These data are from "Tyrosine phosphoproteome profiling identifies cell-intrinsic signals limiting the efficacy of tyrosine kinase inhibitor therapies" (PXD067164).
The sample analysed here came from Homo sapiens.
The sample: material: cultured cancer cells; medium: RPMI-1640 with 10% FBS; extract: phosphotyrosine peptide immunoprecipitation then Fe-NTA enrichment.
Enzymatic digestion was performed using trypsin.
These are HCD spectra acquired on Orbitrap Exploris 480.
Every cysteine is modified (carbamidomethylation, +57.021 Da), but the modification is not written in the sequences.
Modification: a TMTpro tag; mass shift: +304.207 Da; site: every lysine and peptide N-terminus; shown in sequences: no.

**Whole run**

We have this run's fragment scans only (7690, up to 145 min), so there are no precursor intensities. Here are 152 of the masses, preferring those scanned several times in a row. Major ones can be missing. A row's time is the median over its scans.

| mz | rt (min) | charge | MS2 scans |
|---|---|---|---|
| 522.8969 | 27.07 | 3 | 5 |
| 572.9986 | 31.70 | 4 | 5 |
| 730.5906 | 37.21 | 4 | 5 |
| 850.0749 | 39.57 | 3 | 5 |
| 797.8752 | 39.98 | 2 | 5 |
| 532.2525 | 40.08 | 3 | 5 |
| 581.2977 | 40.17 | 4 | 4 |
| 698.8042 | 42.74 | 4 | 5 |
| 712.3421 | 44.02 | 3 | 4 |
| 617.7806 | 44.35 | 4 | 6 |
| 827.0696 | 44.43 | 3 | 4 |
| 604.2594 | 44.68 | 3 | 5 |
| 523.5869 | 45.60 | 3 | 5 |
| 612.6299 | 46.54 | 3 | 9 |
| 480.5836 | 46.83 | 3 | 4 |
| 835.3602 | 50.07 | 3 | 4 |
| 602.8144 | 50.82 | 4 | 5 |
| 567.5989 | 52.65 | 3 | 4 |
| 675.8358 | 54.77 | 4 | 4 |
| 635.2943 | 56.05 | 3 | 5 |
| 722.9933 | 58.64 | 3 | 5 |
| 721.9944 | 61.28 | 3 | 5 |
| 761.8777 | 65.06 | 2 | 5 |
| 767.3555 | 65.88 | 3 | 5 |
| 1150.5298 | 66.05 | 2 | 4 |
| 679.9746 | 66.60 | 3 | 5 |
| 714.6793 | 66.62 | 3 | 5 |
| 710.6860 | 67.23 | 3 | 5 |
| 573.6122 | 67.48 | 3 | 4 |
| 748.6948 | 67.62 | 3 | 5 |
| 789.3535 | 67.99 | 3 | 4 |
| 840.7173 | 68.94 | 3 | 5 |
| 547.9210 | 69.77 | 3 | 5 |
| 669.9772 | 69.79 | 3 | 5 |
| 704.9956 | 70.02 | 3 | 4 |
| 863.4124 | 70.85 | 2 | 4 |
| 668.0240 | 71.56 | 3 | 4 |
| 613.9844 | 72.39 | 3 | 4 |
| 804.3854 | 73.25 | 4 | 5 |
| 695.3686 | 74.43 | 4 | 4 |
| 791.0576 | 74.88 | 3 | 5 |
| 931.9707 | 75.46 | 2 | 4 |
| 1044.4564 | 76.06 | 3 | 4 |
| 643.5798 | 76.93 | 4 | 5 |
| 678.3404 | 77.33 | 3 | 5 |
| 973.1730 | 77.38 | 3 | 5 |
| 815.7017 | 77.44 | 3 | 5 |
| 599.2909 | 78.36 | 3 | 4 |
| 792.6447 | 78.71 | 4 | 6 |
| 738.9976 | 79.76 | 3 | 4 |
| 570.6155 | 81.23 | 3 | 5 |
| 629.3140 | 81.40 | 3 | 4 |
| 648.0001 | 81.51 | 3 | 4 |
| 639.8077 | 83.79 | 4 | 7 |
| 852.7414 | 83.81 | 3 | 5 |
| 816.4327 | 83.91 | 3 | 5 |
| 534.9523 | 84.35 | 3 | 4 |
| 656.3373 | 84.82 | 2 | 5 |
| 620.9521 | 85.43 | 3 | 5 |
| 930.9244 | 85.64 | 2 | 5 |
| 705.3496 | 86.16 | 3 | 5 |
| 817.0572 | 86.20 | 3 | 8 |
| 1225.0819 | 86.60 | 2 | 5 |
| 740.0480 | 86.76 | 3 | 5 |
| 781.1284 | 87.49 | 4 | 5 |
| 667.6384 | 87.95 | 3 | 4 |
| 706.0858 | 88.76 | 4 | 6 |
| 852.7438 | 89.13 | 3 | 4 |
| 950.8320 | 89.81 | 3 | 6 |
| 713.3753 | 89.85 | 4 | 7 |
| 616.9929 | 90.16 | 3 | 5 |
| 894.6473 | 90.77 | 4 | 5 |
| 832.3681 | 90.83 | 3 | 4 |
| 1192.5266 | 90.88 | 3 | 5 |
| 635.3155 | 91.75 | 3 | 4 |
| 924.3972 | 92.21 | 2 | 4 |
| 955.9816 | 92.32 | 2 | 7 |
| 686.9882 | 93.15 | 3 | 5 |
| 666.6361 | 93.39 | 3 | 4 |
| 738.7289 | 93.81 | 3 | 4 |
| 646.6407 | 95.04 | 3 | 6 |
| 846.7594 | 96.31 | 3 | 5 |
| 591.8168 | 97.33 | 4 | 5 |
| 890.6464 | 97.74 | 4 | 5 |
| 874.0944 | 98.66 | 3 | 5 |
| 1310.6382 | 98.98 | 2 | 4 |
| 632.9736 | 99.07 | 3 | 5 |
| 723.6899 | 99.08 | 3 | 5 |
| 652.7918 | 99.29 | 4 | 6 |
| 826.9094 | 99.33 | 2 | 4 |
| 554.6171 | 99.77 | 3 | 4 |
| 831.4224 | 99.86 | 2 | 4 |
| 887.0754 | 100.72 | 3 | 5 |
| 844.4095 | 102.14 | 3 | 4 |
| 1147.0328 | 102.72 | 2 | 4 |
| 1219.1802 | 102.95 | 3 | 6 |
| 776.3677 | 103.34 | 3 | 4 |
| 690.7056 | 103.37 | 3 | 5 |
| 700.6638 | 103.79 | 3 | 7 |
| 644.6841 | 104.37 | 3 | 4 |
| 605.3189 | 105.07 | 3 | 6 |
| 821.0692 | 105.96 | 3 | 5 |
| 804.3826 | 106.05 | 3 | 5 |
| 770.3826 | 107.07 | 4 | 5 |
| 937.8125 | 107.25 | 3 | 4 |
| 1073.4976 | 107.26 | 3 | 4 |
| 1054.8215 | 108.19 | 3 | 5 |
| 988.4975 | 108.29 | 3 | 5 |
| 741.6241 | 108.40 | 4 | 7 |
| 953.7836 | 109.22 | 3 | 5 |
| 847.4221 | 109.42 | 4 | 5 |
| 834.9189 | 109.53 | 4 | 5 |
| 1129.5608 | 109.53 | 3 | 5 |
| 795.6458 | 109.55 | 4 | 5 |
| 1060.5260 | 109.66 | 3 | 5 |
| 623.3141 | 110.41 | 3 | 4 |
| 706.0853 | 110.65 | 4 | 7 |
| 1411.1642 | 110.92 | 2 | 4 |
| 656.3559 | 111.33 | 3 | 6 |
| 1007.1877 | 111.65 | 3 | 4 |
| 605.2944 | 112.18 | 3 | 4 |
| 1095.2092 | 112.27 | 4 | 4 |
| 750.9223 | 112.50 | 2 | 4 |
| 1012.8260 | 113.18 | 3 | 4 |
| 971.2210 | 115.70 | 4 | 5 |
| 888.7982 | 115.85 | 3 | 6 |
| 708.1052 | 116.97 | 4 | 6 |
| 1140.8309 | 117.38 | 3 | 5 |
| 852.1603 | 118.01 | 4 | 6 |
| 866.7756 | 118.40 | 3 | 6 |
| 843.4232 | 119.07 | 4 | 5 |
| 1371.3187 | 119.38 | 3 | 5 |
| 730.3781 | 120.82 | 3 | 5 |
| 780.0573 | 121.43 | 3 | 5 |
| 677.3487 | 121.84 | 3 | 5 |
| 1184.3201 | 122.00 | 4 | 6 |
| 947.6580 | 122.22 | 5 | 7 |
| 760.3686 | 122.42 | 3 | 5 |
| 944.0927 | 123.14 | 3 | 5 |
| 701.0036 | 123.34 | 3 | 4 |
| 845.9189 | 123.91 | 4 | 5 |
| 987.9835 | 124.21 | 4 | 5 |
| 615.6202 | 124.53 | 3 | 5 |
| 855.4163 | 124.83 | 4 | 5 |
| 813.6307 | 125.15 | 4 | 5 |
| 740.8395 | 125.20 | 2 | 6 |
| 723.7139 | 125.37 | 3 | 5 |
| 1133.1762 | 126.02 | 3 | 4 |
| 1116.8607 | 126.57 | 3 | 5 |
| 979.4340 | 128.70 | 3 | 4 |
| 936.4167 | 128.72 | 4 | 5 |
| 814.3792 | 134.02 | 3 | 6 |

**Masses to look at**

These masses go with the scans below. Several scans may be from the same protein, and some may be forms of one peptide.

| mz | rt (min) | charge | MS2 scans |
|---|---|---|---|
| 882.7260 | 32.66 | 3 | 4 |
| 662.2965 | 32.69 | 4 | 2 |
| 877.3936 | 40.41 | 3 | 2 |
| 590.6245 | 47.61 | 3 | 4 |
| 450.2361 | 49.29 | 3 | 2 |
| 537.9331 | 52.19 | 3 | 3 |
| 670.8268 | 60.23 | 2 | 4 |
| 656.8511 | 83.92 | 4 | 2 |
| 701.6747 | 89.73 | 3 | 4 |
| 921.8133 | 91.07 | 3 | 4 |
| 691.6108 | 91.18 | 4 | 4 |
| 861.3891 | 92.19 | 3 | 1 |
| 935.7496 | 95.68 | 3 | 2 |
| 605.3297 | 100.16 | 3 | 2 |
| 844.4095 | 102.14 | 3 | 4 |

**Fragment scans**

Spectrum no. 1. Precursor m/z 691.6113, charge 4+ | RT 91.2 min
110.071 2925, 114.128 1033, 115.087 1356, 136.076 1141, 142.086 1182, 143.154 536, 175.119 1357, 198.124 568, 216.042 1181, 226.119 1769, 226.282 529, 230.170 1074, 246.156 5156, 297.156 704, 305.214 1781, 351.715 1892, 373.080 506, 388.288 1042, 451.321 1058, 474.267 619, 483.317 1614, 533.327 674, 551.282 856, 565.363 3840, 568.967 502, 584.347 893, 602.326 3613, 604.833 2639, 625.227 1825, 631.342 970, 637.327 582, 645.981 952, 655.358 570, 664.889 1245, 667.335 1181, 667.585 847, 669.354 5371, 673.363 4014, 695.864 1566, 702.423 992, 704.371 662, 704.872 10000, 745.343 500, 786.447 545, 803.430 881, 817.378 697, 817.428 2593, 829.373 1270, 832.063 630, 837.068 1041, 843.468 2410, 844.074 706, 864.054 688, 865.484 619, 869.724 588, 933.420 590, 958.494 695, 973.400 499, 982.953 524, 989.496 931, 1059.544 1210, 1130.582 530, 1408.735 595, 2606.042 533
Labelled peaks: 136.076 is Imm-Y; 175.119 is y1+; 198.124 is PQ-CO internal; 216.042 is Imm-Y(ph); 226.119 is PQ internal; 246.156 is y2+; 297.156 is APQ internal; 305.214 is cleaved tag; 373.080 is Y(ph)E internal; 474.267 is y4+; 483.317 is b3++; 533.327 is b2+; 602.326 is y6+; 604.833 is b4++; 655.358 is y7-H2O+; 669.354 is b5++; 673.363 is y7+; 695.864 is b6-H2O++; 704.872 is b6++; 786.447 is y8+; 817.428 is b8++; 843.468 is y9+; 958.494 is y10+; 989.496 is b12++; 1059.544 is y11+; 1130.582 is y12+; 1408.735 is b6+
Proposed sequence: EVKY(ph)EAPQATDGLAGALDAR
ID confidence: confident
Close rivals: none found
From: Target of Myb1 membrane trafficking protein (TOM1, O60784)

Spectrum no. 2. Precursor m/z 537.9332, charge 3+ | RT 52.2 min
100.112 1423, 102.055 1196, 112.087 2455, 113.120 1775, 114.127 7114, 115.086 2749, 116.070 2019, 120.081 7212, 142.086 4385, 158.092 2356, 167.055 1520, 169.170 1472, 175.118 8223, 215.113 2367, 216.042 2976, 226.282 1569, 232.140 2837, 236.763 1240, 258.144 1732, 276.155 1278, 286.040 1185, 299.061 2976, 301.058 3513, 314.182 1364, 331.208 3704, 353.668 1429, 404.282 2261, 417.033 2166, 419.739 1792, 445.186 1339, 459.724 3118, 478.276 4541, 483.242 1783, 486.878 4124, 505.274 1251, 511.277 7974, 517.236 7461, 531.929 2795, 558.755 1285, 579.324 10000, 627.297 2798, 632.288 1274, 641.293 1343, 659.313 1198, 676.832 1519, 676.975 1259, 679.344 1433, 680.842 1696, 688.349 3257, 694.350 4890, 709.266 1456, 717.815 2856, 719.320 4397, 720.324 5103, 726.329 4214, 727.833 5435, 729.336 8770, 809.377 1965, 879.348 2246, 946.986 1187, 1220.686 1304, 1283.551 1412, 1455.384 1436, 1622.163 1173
Labelled peaks: 112.087 is Imm-R-NH3; 120.081 is Imm-F; 158.092 is y1-NH3+; 175.118 is y1+; 215.113 is y2-NH3+; 216.042 is Imm-Y(ph); 232.140 is y2+; 314.182 is y3-NH3+; 331.208 is y3+; 404.282 is b1+; 459.724 is b4++; 478.276 is y4+; 483.242 is y8++; 505.274 is precursor-H3PO4+++; 517.236 is b5++; 531.929 is precursor-H2O+++; 558.755 is b6-H2O++; 579.324 is y5+; 632.288 is b7-H2O++; 641.293 is b7++; 694.350 is y6+; 809.377 is y7+
Proposed sequence: VY(ph)RDDTFVGR
ID confidence: confident
Close rivals: none found
From: NHS-like protein 3 (NHSL3, Q9P206)

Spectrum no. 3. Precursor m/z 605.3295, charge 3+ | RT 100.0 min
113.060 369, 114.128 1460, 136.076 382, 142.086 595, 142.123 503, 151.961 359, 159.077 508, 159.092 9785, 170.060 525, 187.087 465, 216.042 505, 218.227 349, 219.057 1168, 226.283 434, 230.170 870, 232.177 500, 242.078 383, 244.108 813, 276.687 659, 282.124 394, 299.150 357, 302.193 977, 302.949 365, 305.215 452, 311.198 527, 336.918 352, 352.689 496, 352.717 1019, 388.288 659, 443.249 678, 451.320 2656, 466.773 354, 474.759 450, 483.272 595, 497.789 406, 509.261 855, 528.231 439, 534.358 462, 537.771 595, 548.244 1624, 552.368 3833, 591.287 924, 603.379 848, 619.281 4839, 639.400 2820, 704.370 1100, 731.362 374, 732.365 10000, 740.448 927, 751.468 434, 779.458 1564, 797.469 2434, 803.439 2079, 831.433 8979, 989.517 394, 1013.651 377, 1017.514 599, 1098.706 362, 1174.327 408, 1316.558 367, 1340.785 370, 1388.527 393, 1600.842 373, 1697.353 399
Labelled peaks: 136.076 is Imm-Y; 159.077 is GT internal; 159.092 is Imm-W; 216.042 is Imm-Y(ph); 244.108 is WG internal; 276.687 is y2++; 305.215 is cleaved tag; 311.198 is y3-H2O++; 451.320 is y1+; 483.272 is y6-H2O++; 534.358 is y2-H2O+; 548.244 is b1+; 552.368 is y2+; 591.287 is a2+; 619.281 is b2+; 639.400 is y3+; 704.370 is a3+; 732.365 is b3+; 740.448 is y4+; 779.458 is y5-H2O+; 797.469 is y5+; 803.439 is a4+; 831.433 is b4+; 989.517 is a5+; 1017.514 is b5+
Proposed sequence: Y(ph)ALVWGTSTK
ID confidence: confident
Close rivals: none found
From: Developmentally-regulated GTP-binding protein 2 (DRG2, P55039)

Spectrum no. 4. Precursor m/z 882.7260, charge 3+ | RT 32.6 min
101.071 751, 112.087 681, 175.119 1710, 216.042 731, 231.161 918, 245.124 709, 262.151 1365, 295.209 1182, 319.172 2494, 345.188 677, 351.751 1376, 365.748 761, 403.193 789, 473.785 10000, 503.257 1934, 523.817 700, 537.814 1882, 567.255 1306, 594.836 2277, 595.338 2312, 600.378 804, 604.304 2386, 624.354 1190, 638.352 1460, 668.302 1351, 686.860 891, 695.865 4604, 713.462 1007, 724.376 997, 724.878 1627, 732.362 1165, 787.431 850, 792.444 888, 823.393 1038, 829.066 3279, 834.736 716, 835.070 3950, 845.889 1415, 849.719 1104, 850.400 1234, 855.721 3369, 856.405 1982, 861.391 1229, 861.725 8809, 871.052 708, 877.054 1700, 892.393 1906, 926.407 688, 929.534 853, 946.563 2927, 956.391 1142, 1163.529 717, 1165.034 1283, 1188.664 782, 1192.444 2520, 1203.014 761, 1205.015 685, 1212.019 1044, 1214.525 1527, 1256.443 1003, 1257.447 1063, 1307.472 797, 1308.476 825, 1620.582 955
Labelled peaks: 101.071 is Imm-Q; 112.087 is Imm-R-NH3; 175.119 is y1+; 216.042 is Imm-Y(ph); 231.161 is b1++; 245.124 is y2-NH3+; 262.151 is y2+; 345.188 is y3-CH4SO+; 365.748 is b4++; 473.785 is b6++; 503.257 is y5-CH4SO+; 537.814 is b7++; 567.255 is y5+; 594.836 is b8++; 595.338 is b8++ M+1; 600.378 is b3-NH3+; 604.304 is y6-CH4SO+; 638.352 is b9++; 668.302 is y6+; 686.860 is b10-H2O++; 695.865 is b10++; 713.462 is b4-NH3+; 724.376 is b11++; 724.878 is b11++ M+1; 732.362 is y7-CH4SO+; 845.889 is b12++; 861.391 is precursor-CH4SO+++; 877.054 is precursor-NH3+++; 892.393 is y8-CH4SO+; 929.534 is b6-NH3+; 946.563 is b6+; 956.391 is y8+; 1188.664 is b8+; 1192.444 is y10-CH4SO+; 1256.443 is y10+; 1257.447 is y10+ M+1; 1307.472 is y11-CH4SO+; 1308.476 is y11-CH4SO+ M+1
Proposed sequence: RGVITDQNSDGY(ph)CQTGTM(ox)SR
ID confidence: confident
Close rivals: none found
From: Desmoplakin (DSP, P15924)

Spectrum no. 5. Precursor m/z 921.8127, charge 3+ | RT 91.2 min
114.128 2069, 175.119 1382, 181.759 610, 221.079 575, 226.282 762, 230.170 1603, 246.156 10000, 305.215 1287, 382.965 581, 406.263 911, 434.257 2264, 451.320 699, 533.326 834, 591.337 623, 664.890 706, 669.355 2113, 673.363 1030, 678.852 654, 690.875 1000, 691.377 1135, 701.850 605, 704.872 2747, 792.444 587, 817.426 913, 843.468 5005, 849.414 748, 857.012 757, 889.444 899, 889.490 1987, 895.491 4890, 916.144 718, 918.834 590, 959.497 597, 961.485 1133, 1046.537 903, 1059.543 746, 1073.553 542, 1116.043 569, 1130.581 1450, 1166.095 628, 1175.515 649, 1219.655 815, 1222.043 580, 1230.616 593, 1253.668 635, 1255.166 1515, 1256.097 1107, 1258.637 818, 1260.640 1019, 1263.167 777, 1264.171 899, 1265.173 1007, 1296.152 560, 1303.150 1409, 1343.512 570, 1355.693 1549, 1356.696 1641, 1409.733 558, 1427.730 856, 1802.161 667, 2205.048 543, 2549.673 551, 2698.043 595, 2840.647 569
The same neutral mass as scan 1, at another charge and at about the same time. Shared peaks include scan 1's b6++, b8++, y1+, y2+, y7+, y9+, y11+ and y12+.
Labelled peaks: 175.119 is y1+; 246.156 is y2+; 305.215 is cleaved tag; 406.263 is a1+; 434.257 is b1+; 533.326 is b2+; 669.355 is b5++; 673.363 is y7+; 704.872 is b6++; 817.426 is b8++; 843.468 is y9+; 916.144 is precursor-NH3+++; 1059.543 is y11+; 1130.581 is y12+; 1258.637 is y13+; 1355.693 is y14+; 1356.696 is y14+ M+1
Proposed sequence: EVKY(ph)EAPQATDGLAGALDAR
ID confidence: confident
Close rivals: none found
From: Target of Myb1 membrane trafficking protein (TOM1, O60784)

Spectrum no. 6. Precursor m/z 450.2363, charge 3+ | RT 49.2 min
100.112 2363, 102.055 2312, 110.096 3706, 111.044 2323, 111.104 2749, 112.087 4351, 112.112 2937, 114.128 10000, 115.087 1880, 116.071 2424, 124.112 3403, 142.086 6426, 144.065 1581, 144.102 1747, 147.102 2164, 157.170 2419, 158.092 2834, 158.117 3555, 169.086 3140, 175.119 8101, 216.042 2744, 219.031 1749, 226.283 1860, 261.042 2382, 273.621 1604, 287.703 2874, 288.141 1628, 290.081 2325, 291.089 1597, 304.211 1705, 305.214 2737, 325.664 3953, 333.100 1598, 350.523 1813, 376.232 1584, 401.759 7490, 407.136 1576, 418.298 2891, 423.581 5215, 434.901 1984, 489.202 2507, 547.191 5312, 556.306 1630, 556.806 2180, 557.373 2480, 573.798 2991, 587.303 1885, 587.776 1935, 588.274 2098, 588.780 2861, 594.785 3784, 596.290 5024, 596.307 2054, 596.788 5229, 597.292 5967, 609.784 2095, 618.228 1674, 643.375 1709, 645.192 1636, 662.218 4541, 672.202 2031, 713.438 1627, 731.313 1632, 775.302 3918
Labelled peaks: 102.055 is Imm-E; 112.087 is Imm-R-NH3; 158.092 is y1-NH3+; 175.119 is y1+; 216.042 is Imm-Y(ph); 287.703 is b2++; 305.214 is cleaved tag; 401.759 is b4++; 418.298 is b1+; 547.191 is y3+; 557.373 is b2-NH3+; 645.192 is y4-NH3+; 662.218 is y4+; 775.302 is y5+
Proposed sequence: LRIDY(ph)ER
ID confidence: confident
Close rivals: none found
From: Desmoplakin (DSP, P15924)

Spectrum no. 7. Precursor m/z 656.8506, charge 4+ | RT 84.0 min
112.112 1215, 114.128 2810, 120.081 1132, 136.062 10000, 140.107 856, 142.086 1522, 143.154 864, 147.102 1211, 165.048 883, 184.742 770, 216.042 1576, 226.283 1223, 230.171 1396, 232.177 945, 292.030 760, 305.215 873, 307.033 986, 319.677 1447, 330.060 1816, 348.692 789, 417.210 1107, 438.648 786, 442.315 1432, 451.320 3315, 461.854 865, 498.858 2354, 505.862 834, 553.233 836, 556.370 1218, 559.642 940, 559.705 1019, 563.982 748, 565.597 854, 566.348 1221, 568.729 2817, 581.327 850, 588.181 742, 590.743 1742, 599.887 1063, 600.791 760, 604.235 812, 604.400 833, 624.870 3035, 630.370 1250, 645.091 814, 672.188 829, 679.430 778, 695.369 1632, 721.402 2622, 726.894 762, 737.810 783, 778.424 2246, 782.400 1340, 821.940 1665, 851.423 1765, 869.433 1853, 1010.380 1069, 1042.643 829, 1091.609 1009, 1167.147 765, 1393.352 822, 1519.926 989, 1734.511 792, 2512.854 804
Labelled peaks: 120.081 is Imm-F; 216.042 is Imm-Y(ph); 305.215 is cleaved tag; 442.315 is y2++; 451.320 is y1+; 498.858 is y3++; 556.370 is y4++; 581.327 is b2+; 599.887 is y5++; 695.369 is b4+; 721.402 is y6++; 778.424 is y7++; 782.400 is b5+; 821.940 is y8++; 851.423 is b6-H2O+; 869.433 is b6+
Proposed sequence: FEGGSSLSNY(ph)SDLKK
ID confidence: confident
Close rivals: none found
From: FYVE, RhoGEF and PH domain-containing protein 4 (FGD4, Q96M96)

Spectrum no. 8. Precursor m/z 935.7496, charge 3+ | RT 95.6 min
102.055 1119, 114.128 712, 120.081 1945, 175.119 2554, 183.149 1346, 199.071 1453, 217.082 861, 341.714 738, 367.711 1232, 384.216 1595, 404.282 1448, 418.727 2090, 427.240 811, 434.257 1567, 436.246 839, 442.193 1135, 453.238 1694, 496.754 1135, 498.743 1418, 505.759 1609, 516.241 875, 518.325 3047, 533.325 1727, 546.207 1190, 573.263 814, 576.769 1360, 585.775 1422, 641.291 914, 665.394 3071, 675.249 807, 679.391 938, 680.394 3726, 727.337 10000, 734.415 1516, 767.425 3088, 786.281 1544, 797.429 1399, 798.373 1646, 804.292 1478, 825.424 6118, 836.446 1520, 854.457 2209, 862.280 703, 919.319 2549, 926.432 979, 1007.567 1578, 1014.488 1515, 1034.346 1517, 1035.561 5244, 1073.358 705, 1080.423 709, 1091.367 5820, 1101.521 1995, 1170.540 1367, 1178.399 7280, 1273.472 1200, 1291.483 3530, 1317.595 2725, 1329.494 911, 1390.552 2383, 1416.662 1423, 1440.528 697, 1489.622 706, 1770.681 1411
Labelled peaks: 102.055 is Imm-E; 120.081 is Imm-F; 175.119 is y1+; 404.282 is b1+; 442.193 is PSEQ internal; 516.241 is y4+; 518.325 is b2+; 573.263 is y5+; 665.394 is b3+; 727.337 is y7+; 797.429 is a4+; 798.373 is y8+; 825.424 is b4+; 926.432 is y9+; 1007.567 is a6+; 1035.561 is b6+; 1329.494 is y11+; 1440.528 is y12-NH3+; 1770.681 is y15+
Proposed sequence: VNFCPLPSEQCY(ph)QAPGGPEDR
ID confidence: confident
Close rivals: none found
From: Thyroid receptor-interacting protein 6 (TRIP6, Q15654)

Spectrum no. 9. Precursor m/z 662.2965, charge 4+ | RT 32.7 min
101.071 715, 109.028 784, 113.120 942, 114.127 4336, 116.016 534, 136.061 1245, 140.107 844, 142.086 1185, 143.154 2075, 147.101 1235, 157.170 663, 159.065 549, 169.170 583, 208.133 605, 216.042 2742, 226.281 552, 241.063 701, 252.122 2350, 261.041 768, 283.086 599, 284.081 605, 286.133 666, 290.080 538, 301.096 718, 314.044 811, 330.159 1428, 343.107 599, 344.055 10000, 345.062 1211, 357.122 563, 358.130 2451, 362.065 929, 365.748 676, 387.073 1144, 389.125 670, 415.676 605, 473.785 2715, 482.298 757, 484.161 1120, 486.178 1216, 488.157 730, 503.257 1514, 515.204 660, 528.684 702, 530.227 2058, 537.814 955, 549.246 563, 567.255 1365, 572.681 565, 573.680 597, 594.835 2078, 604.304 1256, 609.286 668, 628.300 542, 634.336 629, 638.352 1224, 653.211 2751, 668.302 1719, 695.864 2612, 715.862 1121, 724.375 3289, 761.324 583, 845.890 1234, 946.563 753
The same neutral mass as scan 4, at another charge and at about the same time. The peaks in common include scan 4's b7++, b8++, b9++, b10++, b11++, b12++, y5+ and y6+.
Labelled peaks: 101.071 is Imm-Q; 216.042 is Imm-Y(ph); 365.748 is b4++; 473.785 is b6++; 503.257 is y5-CH4SO+; 537.814 is b7++; 549.246 is y5-H2O+; 567.255 is y5+; 594.835 is b8++; 604.304 is y6-CH4SO+; 638.352 is b9++; 668.302 is y6+; 695.864 is b10++; 715.862 is b11-NH3++; 724.375 is b11++; 845.890 is b12++; 946.563 is b6+
Proposed sequence: RGVITDQNSDGY(ph)CQTGTM(ox)SR
ID confidence: confident
Close rivals: none found
From: Desmoplakin (DSP, P15924)

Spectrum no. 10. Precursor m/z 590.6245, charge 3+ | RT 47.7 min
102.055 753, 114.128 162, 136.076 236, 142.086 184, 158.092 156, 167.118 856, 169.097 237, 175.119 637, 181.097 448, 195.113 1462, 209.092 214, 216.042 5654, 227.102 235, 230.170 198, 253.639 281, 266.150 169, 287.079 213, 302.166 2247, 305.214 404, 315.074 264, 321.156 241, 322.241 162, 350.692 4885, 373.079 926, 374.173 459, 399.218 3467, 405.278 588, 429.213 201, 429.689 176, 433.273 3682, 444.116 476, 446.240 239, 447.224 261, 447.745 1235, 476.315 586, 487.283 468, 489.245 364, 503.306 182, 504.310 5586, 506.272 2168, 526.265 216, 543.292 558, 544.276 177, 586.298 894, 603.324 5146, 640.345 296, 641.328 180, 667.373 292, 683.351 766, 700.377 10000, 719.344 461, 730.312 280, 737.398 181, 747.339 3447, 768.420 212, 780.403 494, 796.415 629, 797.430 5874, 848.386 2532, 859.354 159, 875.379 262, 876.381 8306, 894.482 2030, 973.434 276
Labelled peaks: 102.055 is Imm-E; 136.076 is Imm-Y; 158.092 is y1-NH3+; 167.118 is PP-CO internal; 169.097 is PA internal; 175.119 is y1+; 195.113 is PP internal; 209.092 is EP-H2O internal; 216.042 is Imm-Y(ph); 227.102 is EP internal; 253.639 is y4++; 266.150 is PPA internal; 287.079 is AY(ph)-CO internal; 302.166 is y5++; 305.214 is cleaved tag; 315.074 is AY(ph) internal; 321.156 is y2-NH3+; 350.692 is y6++; 373.079 is Y(ph)E internal; 399.218 is y7++; 405.278 is a1+; 429.213 is PPAY internal; 433.273 is b1+; 444.116 is AY(ph)E internal; 447.745 is y8++; 476.315 is a2+; 487.283 is b2-NH3+; 489.245 is y4-NH3+; 504.310 is b2+; 506.272 is y4+; 526.265 is PPPAY internal; 586.298 is y5-NH3+; 603.324 is y5+; 683.351 is y6-NH3+; 700.377 is y6+; 719.344 is a3+; 730.312 is b3-NH3+; 747.339 is b3+; 780.403 is y7-NH3+; 797.430 is y7+; 848.386 is a4+; 859.354 is b4-NH3+; 876.381 is b4+; 894.482 is y8+; 973.434 is b5+
Proposed sequence: QAY(ph)EPPPPPAYR
ID confidence: confident
Close rivals: none found
From: Thyroid receptor-interacting protein 6 (TRIP6, Q15654)

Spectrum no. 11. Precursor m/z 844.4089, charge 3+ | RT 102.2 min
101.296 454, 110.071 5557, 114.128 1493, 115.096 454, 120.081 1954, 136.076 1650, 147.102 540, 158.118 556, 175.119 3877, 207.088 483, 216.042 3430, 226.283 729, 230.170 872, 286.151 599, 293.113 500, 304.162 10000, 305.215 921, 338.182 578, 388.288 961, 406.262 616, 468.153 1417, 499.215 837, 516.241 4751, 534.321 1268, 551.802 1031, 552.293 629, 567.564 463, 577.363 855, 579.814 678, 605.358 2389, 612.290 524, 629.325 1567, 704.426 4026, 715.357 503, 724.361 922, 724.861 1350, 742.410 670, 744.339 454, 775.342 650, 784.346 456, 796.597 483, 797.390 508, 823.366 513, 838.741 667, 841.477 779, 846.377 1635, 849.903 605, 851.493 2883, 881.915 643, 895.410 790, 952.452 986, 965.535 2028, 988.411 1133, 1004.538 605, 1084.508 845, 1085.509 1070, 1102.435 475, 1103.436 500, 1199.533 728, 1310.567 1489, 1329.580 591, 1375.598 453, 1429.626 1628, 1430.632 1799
Labelled peaks: 110.071 is Imm-H; 120.081 is Imm-F; 136.076 is Imm-Y; 175.119 is y1+; 216.042 is Imm-Y(ph); 286.151 is y2-H2O+; 304.162 is y2+; 305.215 is cleaved tag; 406.262 is b1+; 499.215 is y4-NH3+; 516.241 is y4+; 534.321 is b2+; 551.802 is b7++; 577.363 is a3+; 605.358 is b3+; 629.325 is y5+; 704.426 is b4+; 715.357 is b10-H2O++; 724.361 is b10++; 724.861 is b10++ M+1; 742.410 is y6+; 838.741 is precursor-NH3+++; 841.477 is y7+; 851.493 is b5+; 895.410 is b12++; 965.535 is b6+; 1084.508 is y8+; 1085.509 is y8+ M+1; 1199.533 is y9+; 1310.567 is y10-H2O+; 1429.626 is y11+; 1430.632 is y11+ M+1
Proposed sequence: TQAVFNHTEDY(ph)VLLPDER
ID confidence: confident
Close rivals: none found
From: Cleavage stimulation factor subunit 1 (CSTF1, Q05048)

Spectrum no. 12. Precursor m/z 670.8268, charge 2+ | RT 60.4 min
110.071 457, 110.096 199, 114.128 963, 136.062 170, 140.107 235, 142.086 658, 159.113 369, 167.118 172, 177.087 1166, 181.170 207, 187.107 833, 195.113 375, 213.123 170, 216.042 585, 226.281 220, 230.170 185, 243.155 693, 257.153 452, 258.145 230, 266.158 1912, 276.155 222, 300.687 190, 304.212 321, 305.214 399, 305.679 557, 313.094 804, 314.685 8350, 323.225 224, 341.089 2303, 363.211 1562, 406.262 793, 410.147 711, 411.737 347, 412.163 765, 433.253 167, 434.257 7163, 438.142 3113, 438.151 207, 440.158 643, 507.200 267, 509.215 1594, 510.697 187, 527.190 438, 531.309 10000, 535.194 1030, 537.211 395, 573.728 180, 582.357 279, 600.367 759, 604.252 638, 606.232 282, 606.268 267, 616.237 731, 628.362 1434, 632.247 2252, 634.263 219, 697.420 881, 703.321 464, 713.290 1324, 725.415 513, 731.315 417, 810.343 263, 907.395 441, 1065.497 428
Labelled peaks: 177.087 is y2+; 216.042 is Imm-Y(ph); 258.145 is y3-H2O+; 276.155 is y3+; 305.214 is cleaved tag; 406.262 is a1+; 434.257 is b1+; 438.142 is PPY(ph) internal; 440.158 is PY(ph)V internal; 527.190 is PY(ph)VS internal; 531.309 is b2+; 535.194 is PPPY(ph) internal; 537.211 is PPY(ph)V internal; 600.367 is a3+; 616.237 is y5+; 628.362 is b3+; 632.247 is PPPPY(ph) internal; 634.263 is PPPY(ph)V internal; 697.420 is a4+; 713.290 is y6+; 725.415 is b4+; 731.315 is PPPPY(ph)V internal; 810.343 is y7+; 907.395 is y8+; 1065.497 is b6+
Proposed sequence: EPPPPY(ph)VSA
ID confidence: confident
Close rivals: none found
From: Lysosomal-associated transmembrane protein 4B (LAPTM4B, Q86VI4)

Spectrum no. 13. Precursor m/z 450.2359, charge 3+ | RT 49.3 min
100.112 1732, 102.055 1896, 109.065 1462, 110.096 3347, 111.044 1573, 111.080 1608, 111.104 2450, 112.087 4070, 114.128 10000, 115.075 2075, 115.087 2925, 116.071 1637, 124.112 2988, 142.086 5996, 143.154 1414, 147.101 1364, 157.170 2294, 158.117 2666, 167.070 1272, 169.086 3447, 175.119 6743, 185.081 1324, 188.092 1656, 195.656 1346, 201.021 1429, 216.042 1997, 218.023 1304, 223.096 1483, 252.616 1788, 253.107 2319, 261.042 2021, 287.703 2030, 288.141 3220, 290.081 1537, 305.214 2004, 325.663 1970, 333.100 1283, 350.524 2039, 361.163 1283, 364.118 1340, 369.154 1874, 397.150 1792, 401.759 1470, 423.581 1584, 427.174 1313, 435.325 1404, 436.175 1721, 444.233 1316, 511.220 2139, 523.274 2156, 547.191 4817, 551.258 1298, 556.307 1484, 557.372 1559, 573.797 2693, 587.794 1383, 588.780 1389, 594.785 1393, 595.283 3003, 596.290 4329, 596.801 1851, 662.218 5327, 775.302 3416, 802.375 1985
The same precursor as scan 6 and at about the same time. The peaks in common include that scan's b2++, b4++, y1+, y3+, y4+ and y5+.
Labelled peaks: 102.055 is Imm-E; 112.087 is Imm-R-NH3; 175.119 is y1+; 216.042 is Imm-Y(ph); 287.703 is b2++; 305.214 is cleaved tag; 401.759 is b4++; 444.233 is precursor-H2O+++; 523.274 is b5++; 547.191 is y3+; 557.372 is b2-NH3+; 587.794 is b6++; 662.218 is y4+; 775.302 is y5+
Proposed sequence: LRIDY(ph)ER
ID confidence: confident
Close rivals: none found
From: Desmoplakin (DSP, P15924)

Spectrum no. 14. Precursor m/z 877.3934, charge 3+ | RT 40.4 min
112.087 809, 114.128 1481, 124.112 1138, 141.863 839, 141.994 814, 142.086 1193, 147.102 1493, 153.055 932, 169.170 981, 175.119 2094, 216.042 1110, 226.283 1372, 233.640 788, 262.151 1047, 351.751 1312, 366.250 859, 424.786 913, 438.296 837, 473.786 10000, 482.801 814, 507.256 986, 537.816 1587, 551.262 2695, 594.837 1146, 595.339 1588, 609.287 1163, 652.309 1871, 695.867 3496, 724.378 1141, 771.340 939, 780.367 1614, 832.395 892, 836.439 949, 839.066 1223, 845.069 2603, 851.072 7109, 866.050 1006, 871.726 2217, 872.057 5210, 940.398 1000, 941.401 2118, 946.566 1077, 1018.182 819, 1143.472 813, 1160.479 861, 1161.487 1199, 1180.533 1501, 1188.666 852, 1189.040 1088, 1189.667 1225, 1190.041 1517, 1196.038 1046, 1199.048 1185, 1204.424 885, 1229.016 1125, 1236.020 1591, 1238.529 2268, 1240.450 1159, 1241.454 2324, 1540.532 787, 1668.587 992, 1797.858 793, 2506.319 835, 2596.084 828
Against scan 4, this peptide measures about 16.00 Da lighter. The peaks in common include scan 4's b6++, b7++, b8+, b8++, b10++, b11++, y1+ and y2+. Shifted by that mass: that scan's y5+ to 551.262, y6+ to 652.309, y8+ to 940.398, y10+ to 1240.450.
Labelled peaks: 112.087 is Imm-R-NH3; 175.119 is y1+; 216.042 is Imm-Y(ph); 262.151 is y2+; 473.786 is b6++; 537.816 is b7++; 551.262 is y5+; 594.837 is b8++; 595.339 is b8++ M+1; 652.309 is y6+; 695.867 is b10++; 724.378 is b11++; 780.367 is y7+; 871.726 is precursor-NH3+++; 872.057 is precursor-NH3+++ M+1; 940.398 is y8+; 946.566 is b6+; 1188.666 is b8+; 1189.667 is b8+ M+1; 1240.450 is y10+
Proposed sequence: RGVITDQNSDGY(ph)CQTGTMSR
ID confidence: confident
Close rivals: none found
From: Desmoplakin (DSP, P15924)

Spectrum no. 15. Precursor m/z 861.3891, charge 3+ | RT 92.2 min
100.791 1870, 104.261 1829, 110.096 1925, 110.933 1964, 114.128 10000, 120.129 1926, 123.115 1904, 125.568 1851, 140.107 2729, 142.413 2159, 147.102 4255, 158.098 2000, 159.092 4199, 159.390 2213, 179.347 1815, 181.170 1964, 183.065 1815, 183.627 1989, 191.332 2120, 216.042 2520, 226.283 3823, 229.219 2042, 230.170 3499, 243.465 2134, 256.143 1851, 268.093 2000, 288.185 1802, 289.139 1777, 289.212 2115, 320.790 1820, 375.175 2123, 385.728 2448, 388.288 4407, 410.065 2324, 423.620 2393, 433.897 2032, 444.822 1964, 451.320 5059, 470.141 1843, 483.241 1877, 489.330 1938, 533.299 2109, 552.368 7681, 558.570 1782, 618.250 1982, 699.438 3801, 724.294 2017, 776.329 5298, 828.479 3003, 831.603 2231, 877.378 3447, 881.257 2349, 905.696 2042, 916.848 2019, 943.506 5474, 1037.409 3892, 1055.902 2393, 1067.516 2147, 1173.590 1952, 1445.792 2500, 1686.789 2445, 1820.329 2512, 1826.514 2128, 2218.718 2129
Labelled peaks: 159.092 is Imm-W; 216.042 is Imm-Y(ph); 451.320 is y1+; 533.299 is b4+; 552.368 is y2+; 699.438 is y3+; 776.329 is b5+; 828.479 is y4+; 877.378 is b6+; 943.506 is y5+; 1037.409 is b7+
Proposed sequence: GGGGY(ph)TCQSGSGWDEFTK
ID confidence: confident
Close rivals: none found
From: Desmoplakin (DSP, P15924)

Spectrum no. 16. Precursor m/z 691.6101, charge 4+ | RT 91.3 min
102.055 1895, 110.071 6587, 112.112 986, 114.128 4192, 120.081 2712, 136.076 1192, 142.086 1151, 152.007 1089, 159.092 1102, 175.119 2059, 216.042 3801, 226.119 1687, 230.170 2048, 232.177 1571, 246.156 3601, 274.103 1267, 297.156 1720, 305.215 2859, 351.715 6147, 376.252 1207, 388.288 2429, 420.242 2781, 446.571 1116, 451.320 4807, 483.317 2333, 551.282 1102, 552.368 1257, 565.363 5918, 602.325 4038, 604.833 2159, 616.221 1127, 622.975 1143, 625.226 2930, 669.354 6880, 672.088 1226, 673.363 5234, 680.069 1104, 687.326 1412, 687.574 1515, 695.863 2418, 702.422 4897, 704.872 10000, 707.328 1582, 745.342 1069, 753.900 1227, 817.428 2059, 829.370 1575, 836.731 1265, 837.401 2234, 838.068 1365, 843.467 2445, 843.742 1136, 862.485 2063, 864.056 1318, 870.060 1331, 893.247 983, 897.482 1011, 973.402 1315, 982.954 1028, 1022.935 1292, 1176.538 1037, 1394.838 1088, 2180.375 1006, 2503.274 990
The same precursor as scan 1 and at about the same time. Recurring here: scan 1's b5++, b6++, b8++, y1+, y2+, y6+, y7+ and y9+.
Labelled peaks: 102.055 is Imm-E; 136.076 is Imm-Y; 175.119 is y1+; 216.042 is Imm-Y(ph); 246.156 is y2+; 274.103 is TDG internal; 297.156 is APQ internal; 305.215 is cleaved tag; 483.317 is b3++; 602.325 is y6+; 604.833 is b4++; 669.354 is b5++; 673.363 is y7+; 695.863 is b6-H2O++; 704.872 is b6++; 817.428 is b8++; 843.467 is y9+
Proposed sequence: EVKY(ph)EAPQATDGLAGALDAR
ID confidence: confident
Close rivals: none found
From: Target of Myb1 membrane trafficking protein (TOM1, O60784)

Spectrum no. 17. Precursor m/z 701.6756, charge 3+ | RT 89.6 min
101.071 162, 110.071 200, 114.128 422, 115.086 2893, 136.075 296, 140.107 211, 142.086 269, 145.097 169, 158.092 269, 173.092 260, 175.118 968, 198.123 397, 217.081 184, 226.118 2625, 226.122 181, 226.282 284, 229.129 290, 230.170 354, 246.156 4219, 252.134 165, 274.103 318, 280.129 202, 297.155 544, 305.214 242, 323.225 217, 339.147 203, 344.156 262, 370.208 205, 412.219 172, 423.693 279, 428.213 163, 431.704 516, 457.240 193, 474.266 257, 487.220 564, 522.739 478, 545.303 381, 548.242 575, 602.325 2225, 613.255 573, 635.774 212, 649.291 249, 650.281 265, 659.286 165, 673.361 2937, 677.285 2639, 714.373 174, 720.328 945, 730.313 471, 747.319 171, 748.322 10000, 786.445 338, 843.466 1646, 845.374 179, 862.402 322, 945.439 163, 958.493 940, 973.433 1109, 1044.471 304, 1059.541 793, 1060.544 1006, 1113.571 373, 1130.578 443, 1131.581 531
Compared with scan 16, this peptide measures about 660.41 Da lighter. Recurring here: scan 16's y1+, y2+, y6+, y7+ and y9+.
Labelled peaks: 101.071 is Imm-Q; 136.075 is Imm-Y; 145.097 is AT-CO internal; 158.092 is y1-NH3+; 173.092 is AT internal; 175.118 is y1+; 198.123 is PQ-CO internal; 217.081 is TD internal; 226.118 is PQ internal; 229.129 is y2-NH3+; 246.156 is y2+; 274.103 is TDG internal; 297.155 is APQ internal; 305.214 is cleaved tag; 344.156 is y3-NH3+; 457.240 is y4-NH3+; 474.266 is y4+; 545.303 is y5+; 548.242 is b1+; 602.325 is y6+; 649.291 is a2+; 673.361 is y7+; 677.285 is b2+; 720.328 is a3+; 730.313 is b3-H2O+; 748.322 is b3+; 786.445 is y8+; 843.466 is y9+; 845.374 is b4+; 945.439 is a5+; 958.493 is y10+; 973.433 is b5+; 1044.471 is b6+; 1059.541 is y11+; 1060.544 is y11+ M+1; 1130.578 is y12+; 1131.581 is y12+ M+1
Proposed sequence: Y(ph)EAPQATDGLAGALDAR
ID confidence: confident
Close rivals: none found
From: Target of Myb1 membrane trafficking protein (TOM1, O60784)

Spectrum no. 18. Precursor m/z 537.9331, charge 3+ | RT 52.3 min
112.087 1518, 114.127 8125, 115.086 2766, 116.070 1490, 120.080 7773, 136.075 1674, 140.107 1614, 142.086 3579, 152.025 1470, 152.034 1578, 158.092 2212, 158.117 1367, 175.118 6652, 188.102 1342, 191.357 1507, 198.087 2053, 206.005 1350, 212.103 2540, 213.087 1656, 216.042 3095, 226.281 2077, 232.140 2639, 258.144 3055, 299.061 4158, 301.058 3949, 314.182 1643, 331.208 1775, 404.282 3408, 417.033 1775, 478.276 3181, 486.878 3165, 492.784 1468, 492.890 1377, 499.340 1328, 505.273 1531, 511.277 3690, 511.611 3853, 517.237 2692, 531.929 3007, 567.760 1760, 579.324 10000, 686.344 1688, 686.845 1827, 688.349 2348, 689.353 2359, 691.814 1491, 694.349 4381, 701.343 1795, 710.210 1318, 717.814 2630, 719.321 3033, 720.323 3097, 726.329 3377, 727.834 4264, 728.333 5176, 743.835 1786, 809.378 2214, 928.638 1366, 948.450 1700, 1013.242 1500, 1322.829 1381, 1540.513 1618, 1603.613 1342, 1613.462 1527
Same precursor as scan 2 and at about the same time. Shared peaks include scan 2's b5++, y1+, y2+, y3+, y4+, y5+, y6+ and y7+.
Labelled peaks: 112.087 is Imm-R-NH3; 120.080 is Imm-F; 136.075 is Imm-Y; 158.092 is y1-NH3+; 175.118 is y1+; 216.042 is Imm-Y(ph); 232.140 is y2+; 314.182 is y3-NH3+; 331.208 is y3+; 404.282 is b1+; 478.276 is y4+; 505.273 is precursor-H3PO4+++; 517.237 is b5++; 531.929 is precursor-H2O+++; 567.760 is b6++; 579.324 is y5+; 694.349 is y6+; 809.378 is y7+; 948.450 is y8-NH3+
Proposed sequence: VY(ph)RDDTFVGR
ID confidence: confident
Close rivals: none found
From: NHS-like protein 3 (NHSL3, Q9P206)

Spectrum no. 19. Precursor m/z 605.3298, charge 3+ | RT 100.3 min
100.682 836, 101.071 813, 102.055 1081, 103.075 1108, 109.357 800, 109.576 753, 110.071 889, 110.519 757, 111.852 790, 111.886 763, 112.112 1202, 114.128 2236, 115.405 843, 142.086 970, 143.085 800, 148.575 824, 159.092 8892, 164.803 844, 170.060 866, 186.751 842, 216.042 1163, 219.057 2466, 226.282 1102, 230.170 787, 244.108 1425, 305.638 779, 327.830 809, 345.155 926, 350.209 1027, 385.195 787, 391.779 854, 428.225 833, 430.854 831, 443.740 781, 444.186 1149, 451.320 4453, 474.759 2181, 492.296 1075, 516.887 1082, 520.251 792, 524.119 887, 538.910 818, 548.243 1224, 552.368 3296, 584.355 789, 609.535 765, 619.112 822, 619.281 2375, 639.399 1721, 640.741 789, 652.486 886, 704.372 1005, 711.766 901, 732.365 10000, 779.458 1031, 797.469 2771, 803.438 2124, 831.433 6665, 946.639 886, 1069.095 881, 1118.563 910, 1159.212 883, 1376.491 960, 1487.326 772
The same precursor as scan 3 and at about the same time. The peaks in common include scan 3's b1+, b2+, b3+, b4+, y1+, y2+, y3+ and y5+.
Labelled peaks: 159.092 is Imm-W; 216.042 is Imm-Y(ph); 244.108 is WG internal; 345.155 is WGT internal; 451.320 is y1+; 520.251 is a1+; 548.243 is b1+; 552.368 is y2+; 619.281 is b2+; 639.399 is y3+; 704.372 is a3+; 732.365 is b3+; 779.458 is y5-H2O+; 797.469 is y5+; 803.438 is a4+; 831.433 is b4+
Proposed sequence: Y(ph)ALVWGTSTK
ID confidence: confident
Close rivals: none found
From: Developmentally-regulated GTP-binding protein 2 (DRG2, P55039)

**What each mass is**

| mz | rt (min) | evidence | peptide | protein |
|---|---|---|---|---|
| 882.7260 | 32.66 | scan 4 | RGVITDQNSDGY(ph)CQTGTM(ox)SR | DSP |
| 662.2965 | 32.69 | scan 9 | RGVITDQNSDGY(ph)CQTGTM(ox)SR | DSP |
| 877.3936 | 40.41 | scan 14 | RGVITDQNSDGY(ph)CQTGTMSR | DSP |
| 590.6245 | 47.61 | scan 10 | QAY(ph)EPPPPPAYR | TRIP6 |
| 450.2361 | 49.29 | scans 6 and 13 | LRIDY(ph)ER | DSP |
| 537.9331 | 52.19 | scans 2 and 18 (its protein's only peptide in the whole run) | VY(ph)RDDTFVGR | NHSL3 (rests on one peptide) |
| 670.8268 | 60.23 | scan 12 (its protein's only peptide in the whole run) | EPPPPY(ph)VSA | LAPTM4B (rests on one peptide) |
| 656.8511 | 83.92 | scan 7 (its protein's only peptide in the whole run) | FEGGSSLSNY(ph)SDLKK | FGD4 (rests on one peptide) |
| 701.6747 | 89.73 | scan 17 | Y(ph)EAPQATDGLAGALDAR | TOM1 |
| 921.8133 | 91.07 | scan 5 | EVKY(ph)EAPQATDGLAGALDAR | TOM1 |
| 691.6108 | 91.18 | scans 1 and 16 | EVKY(ph)EAPQATDGLAGALDAR | TOM1 |
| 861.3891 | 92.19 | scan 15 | GGGGY(ph)TCQSGSGWDEFTK | DSP |
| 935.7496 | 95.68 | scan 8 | VNFCPLPSEQCY(ph)QAPGGPEDR | TRIP6 |
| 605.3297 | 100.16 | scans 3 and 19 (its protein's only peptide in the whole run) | Y(ph)ALVWGTSTK | DRG2 (rests on one peptide) |
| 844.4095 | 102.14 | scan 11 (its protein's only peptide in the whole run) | TQAVFNHTEDY(ph)VLLPDER | CSTF1 (rests on one peptide) |

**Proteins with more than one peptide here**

- Scans 1, 5, 16 and 17: 2 peptides of Target of Myb1 membrane trafficking protein (TOM1, O60784). These scans cover residues 383-402 of its 492 residues.
- Scans 4, 6, 9, 13, 14 and 15: 3 peptides of Desmoplakin (DSP, P15924). These scans cover residues 45-64, 168-185 and 1538-1544 of its 2871 residues.
- Scans 8 and 10: 2 peptides of Thyroid receptor-interacting protein 6 (TRIP6, Q15654). These scans cover residues 44-64 and 121-132 of its 476 residues.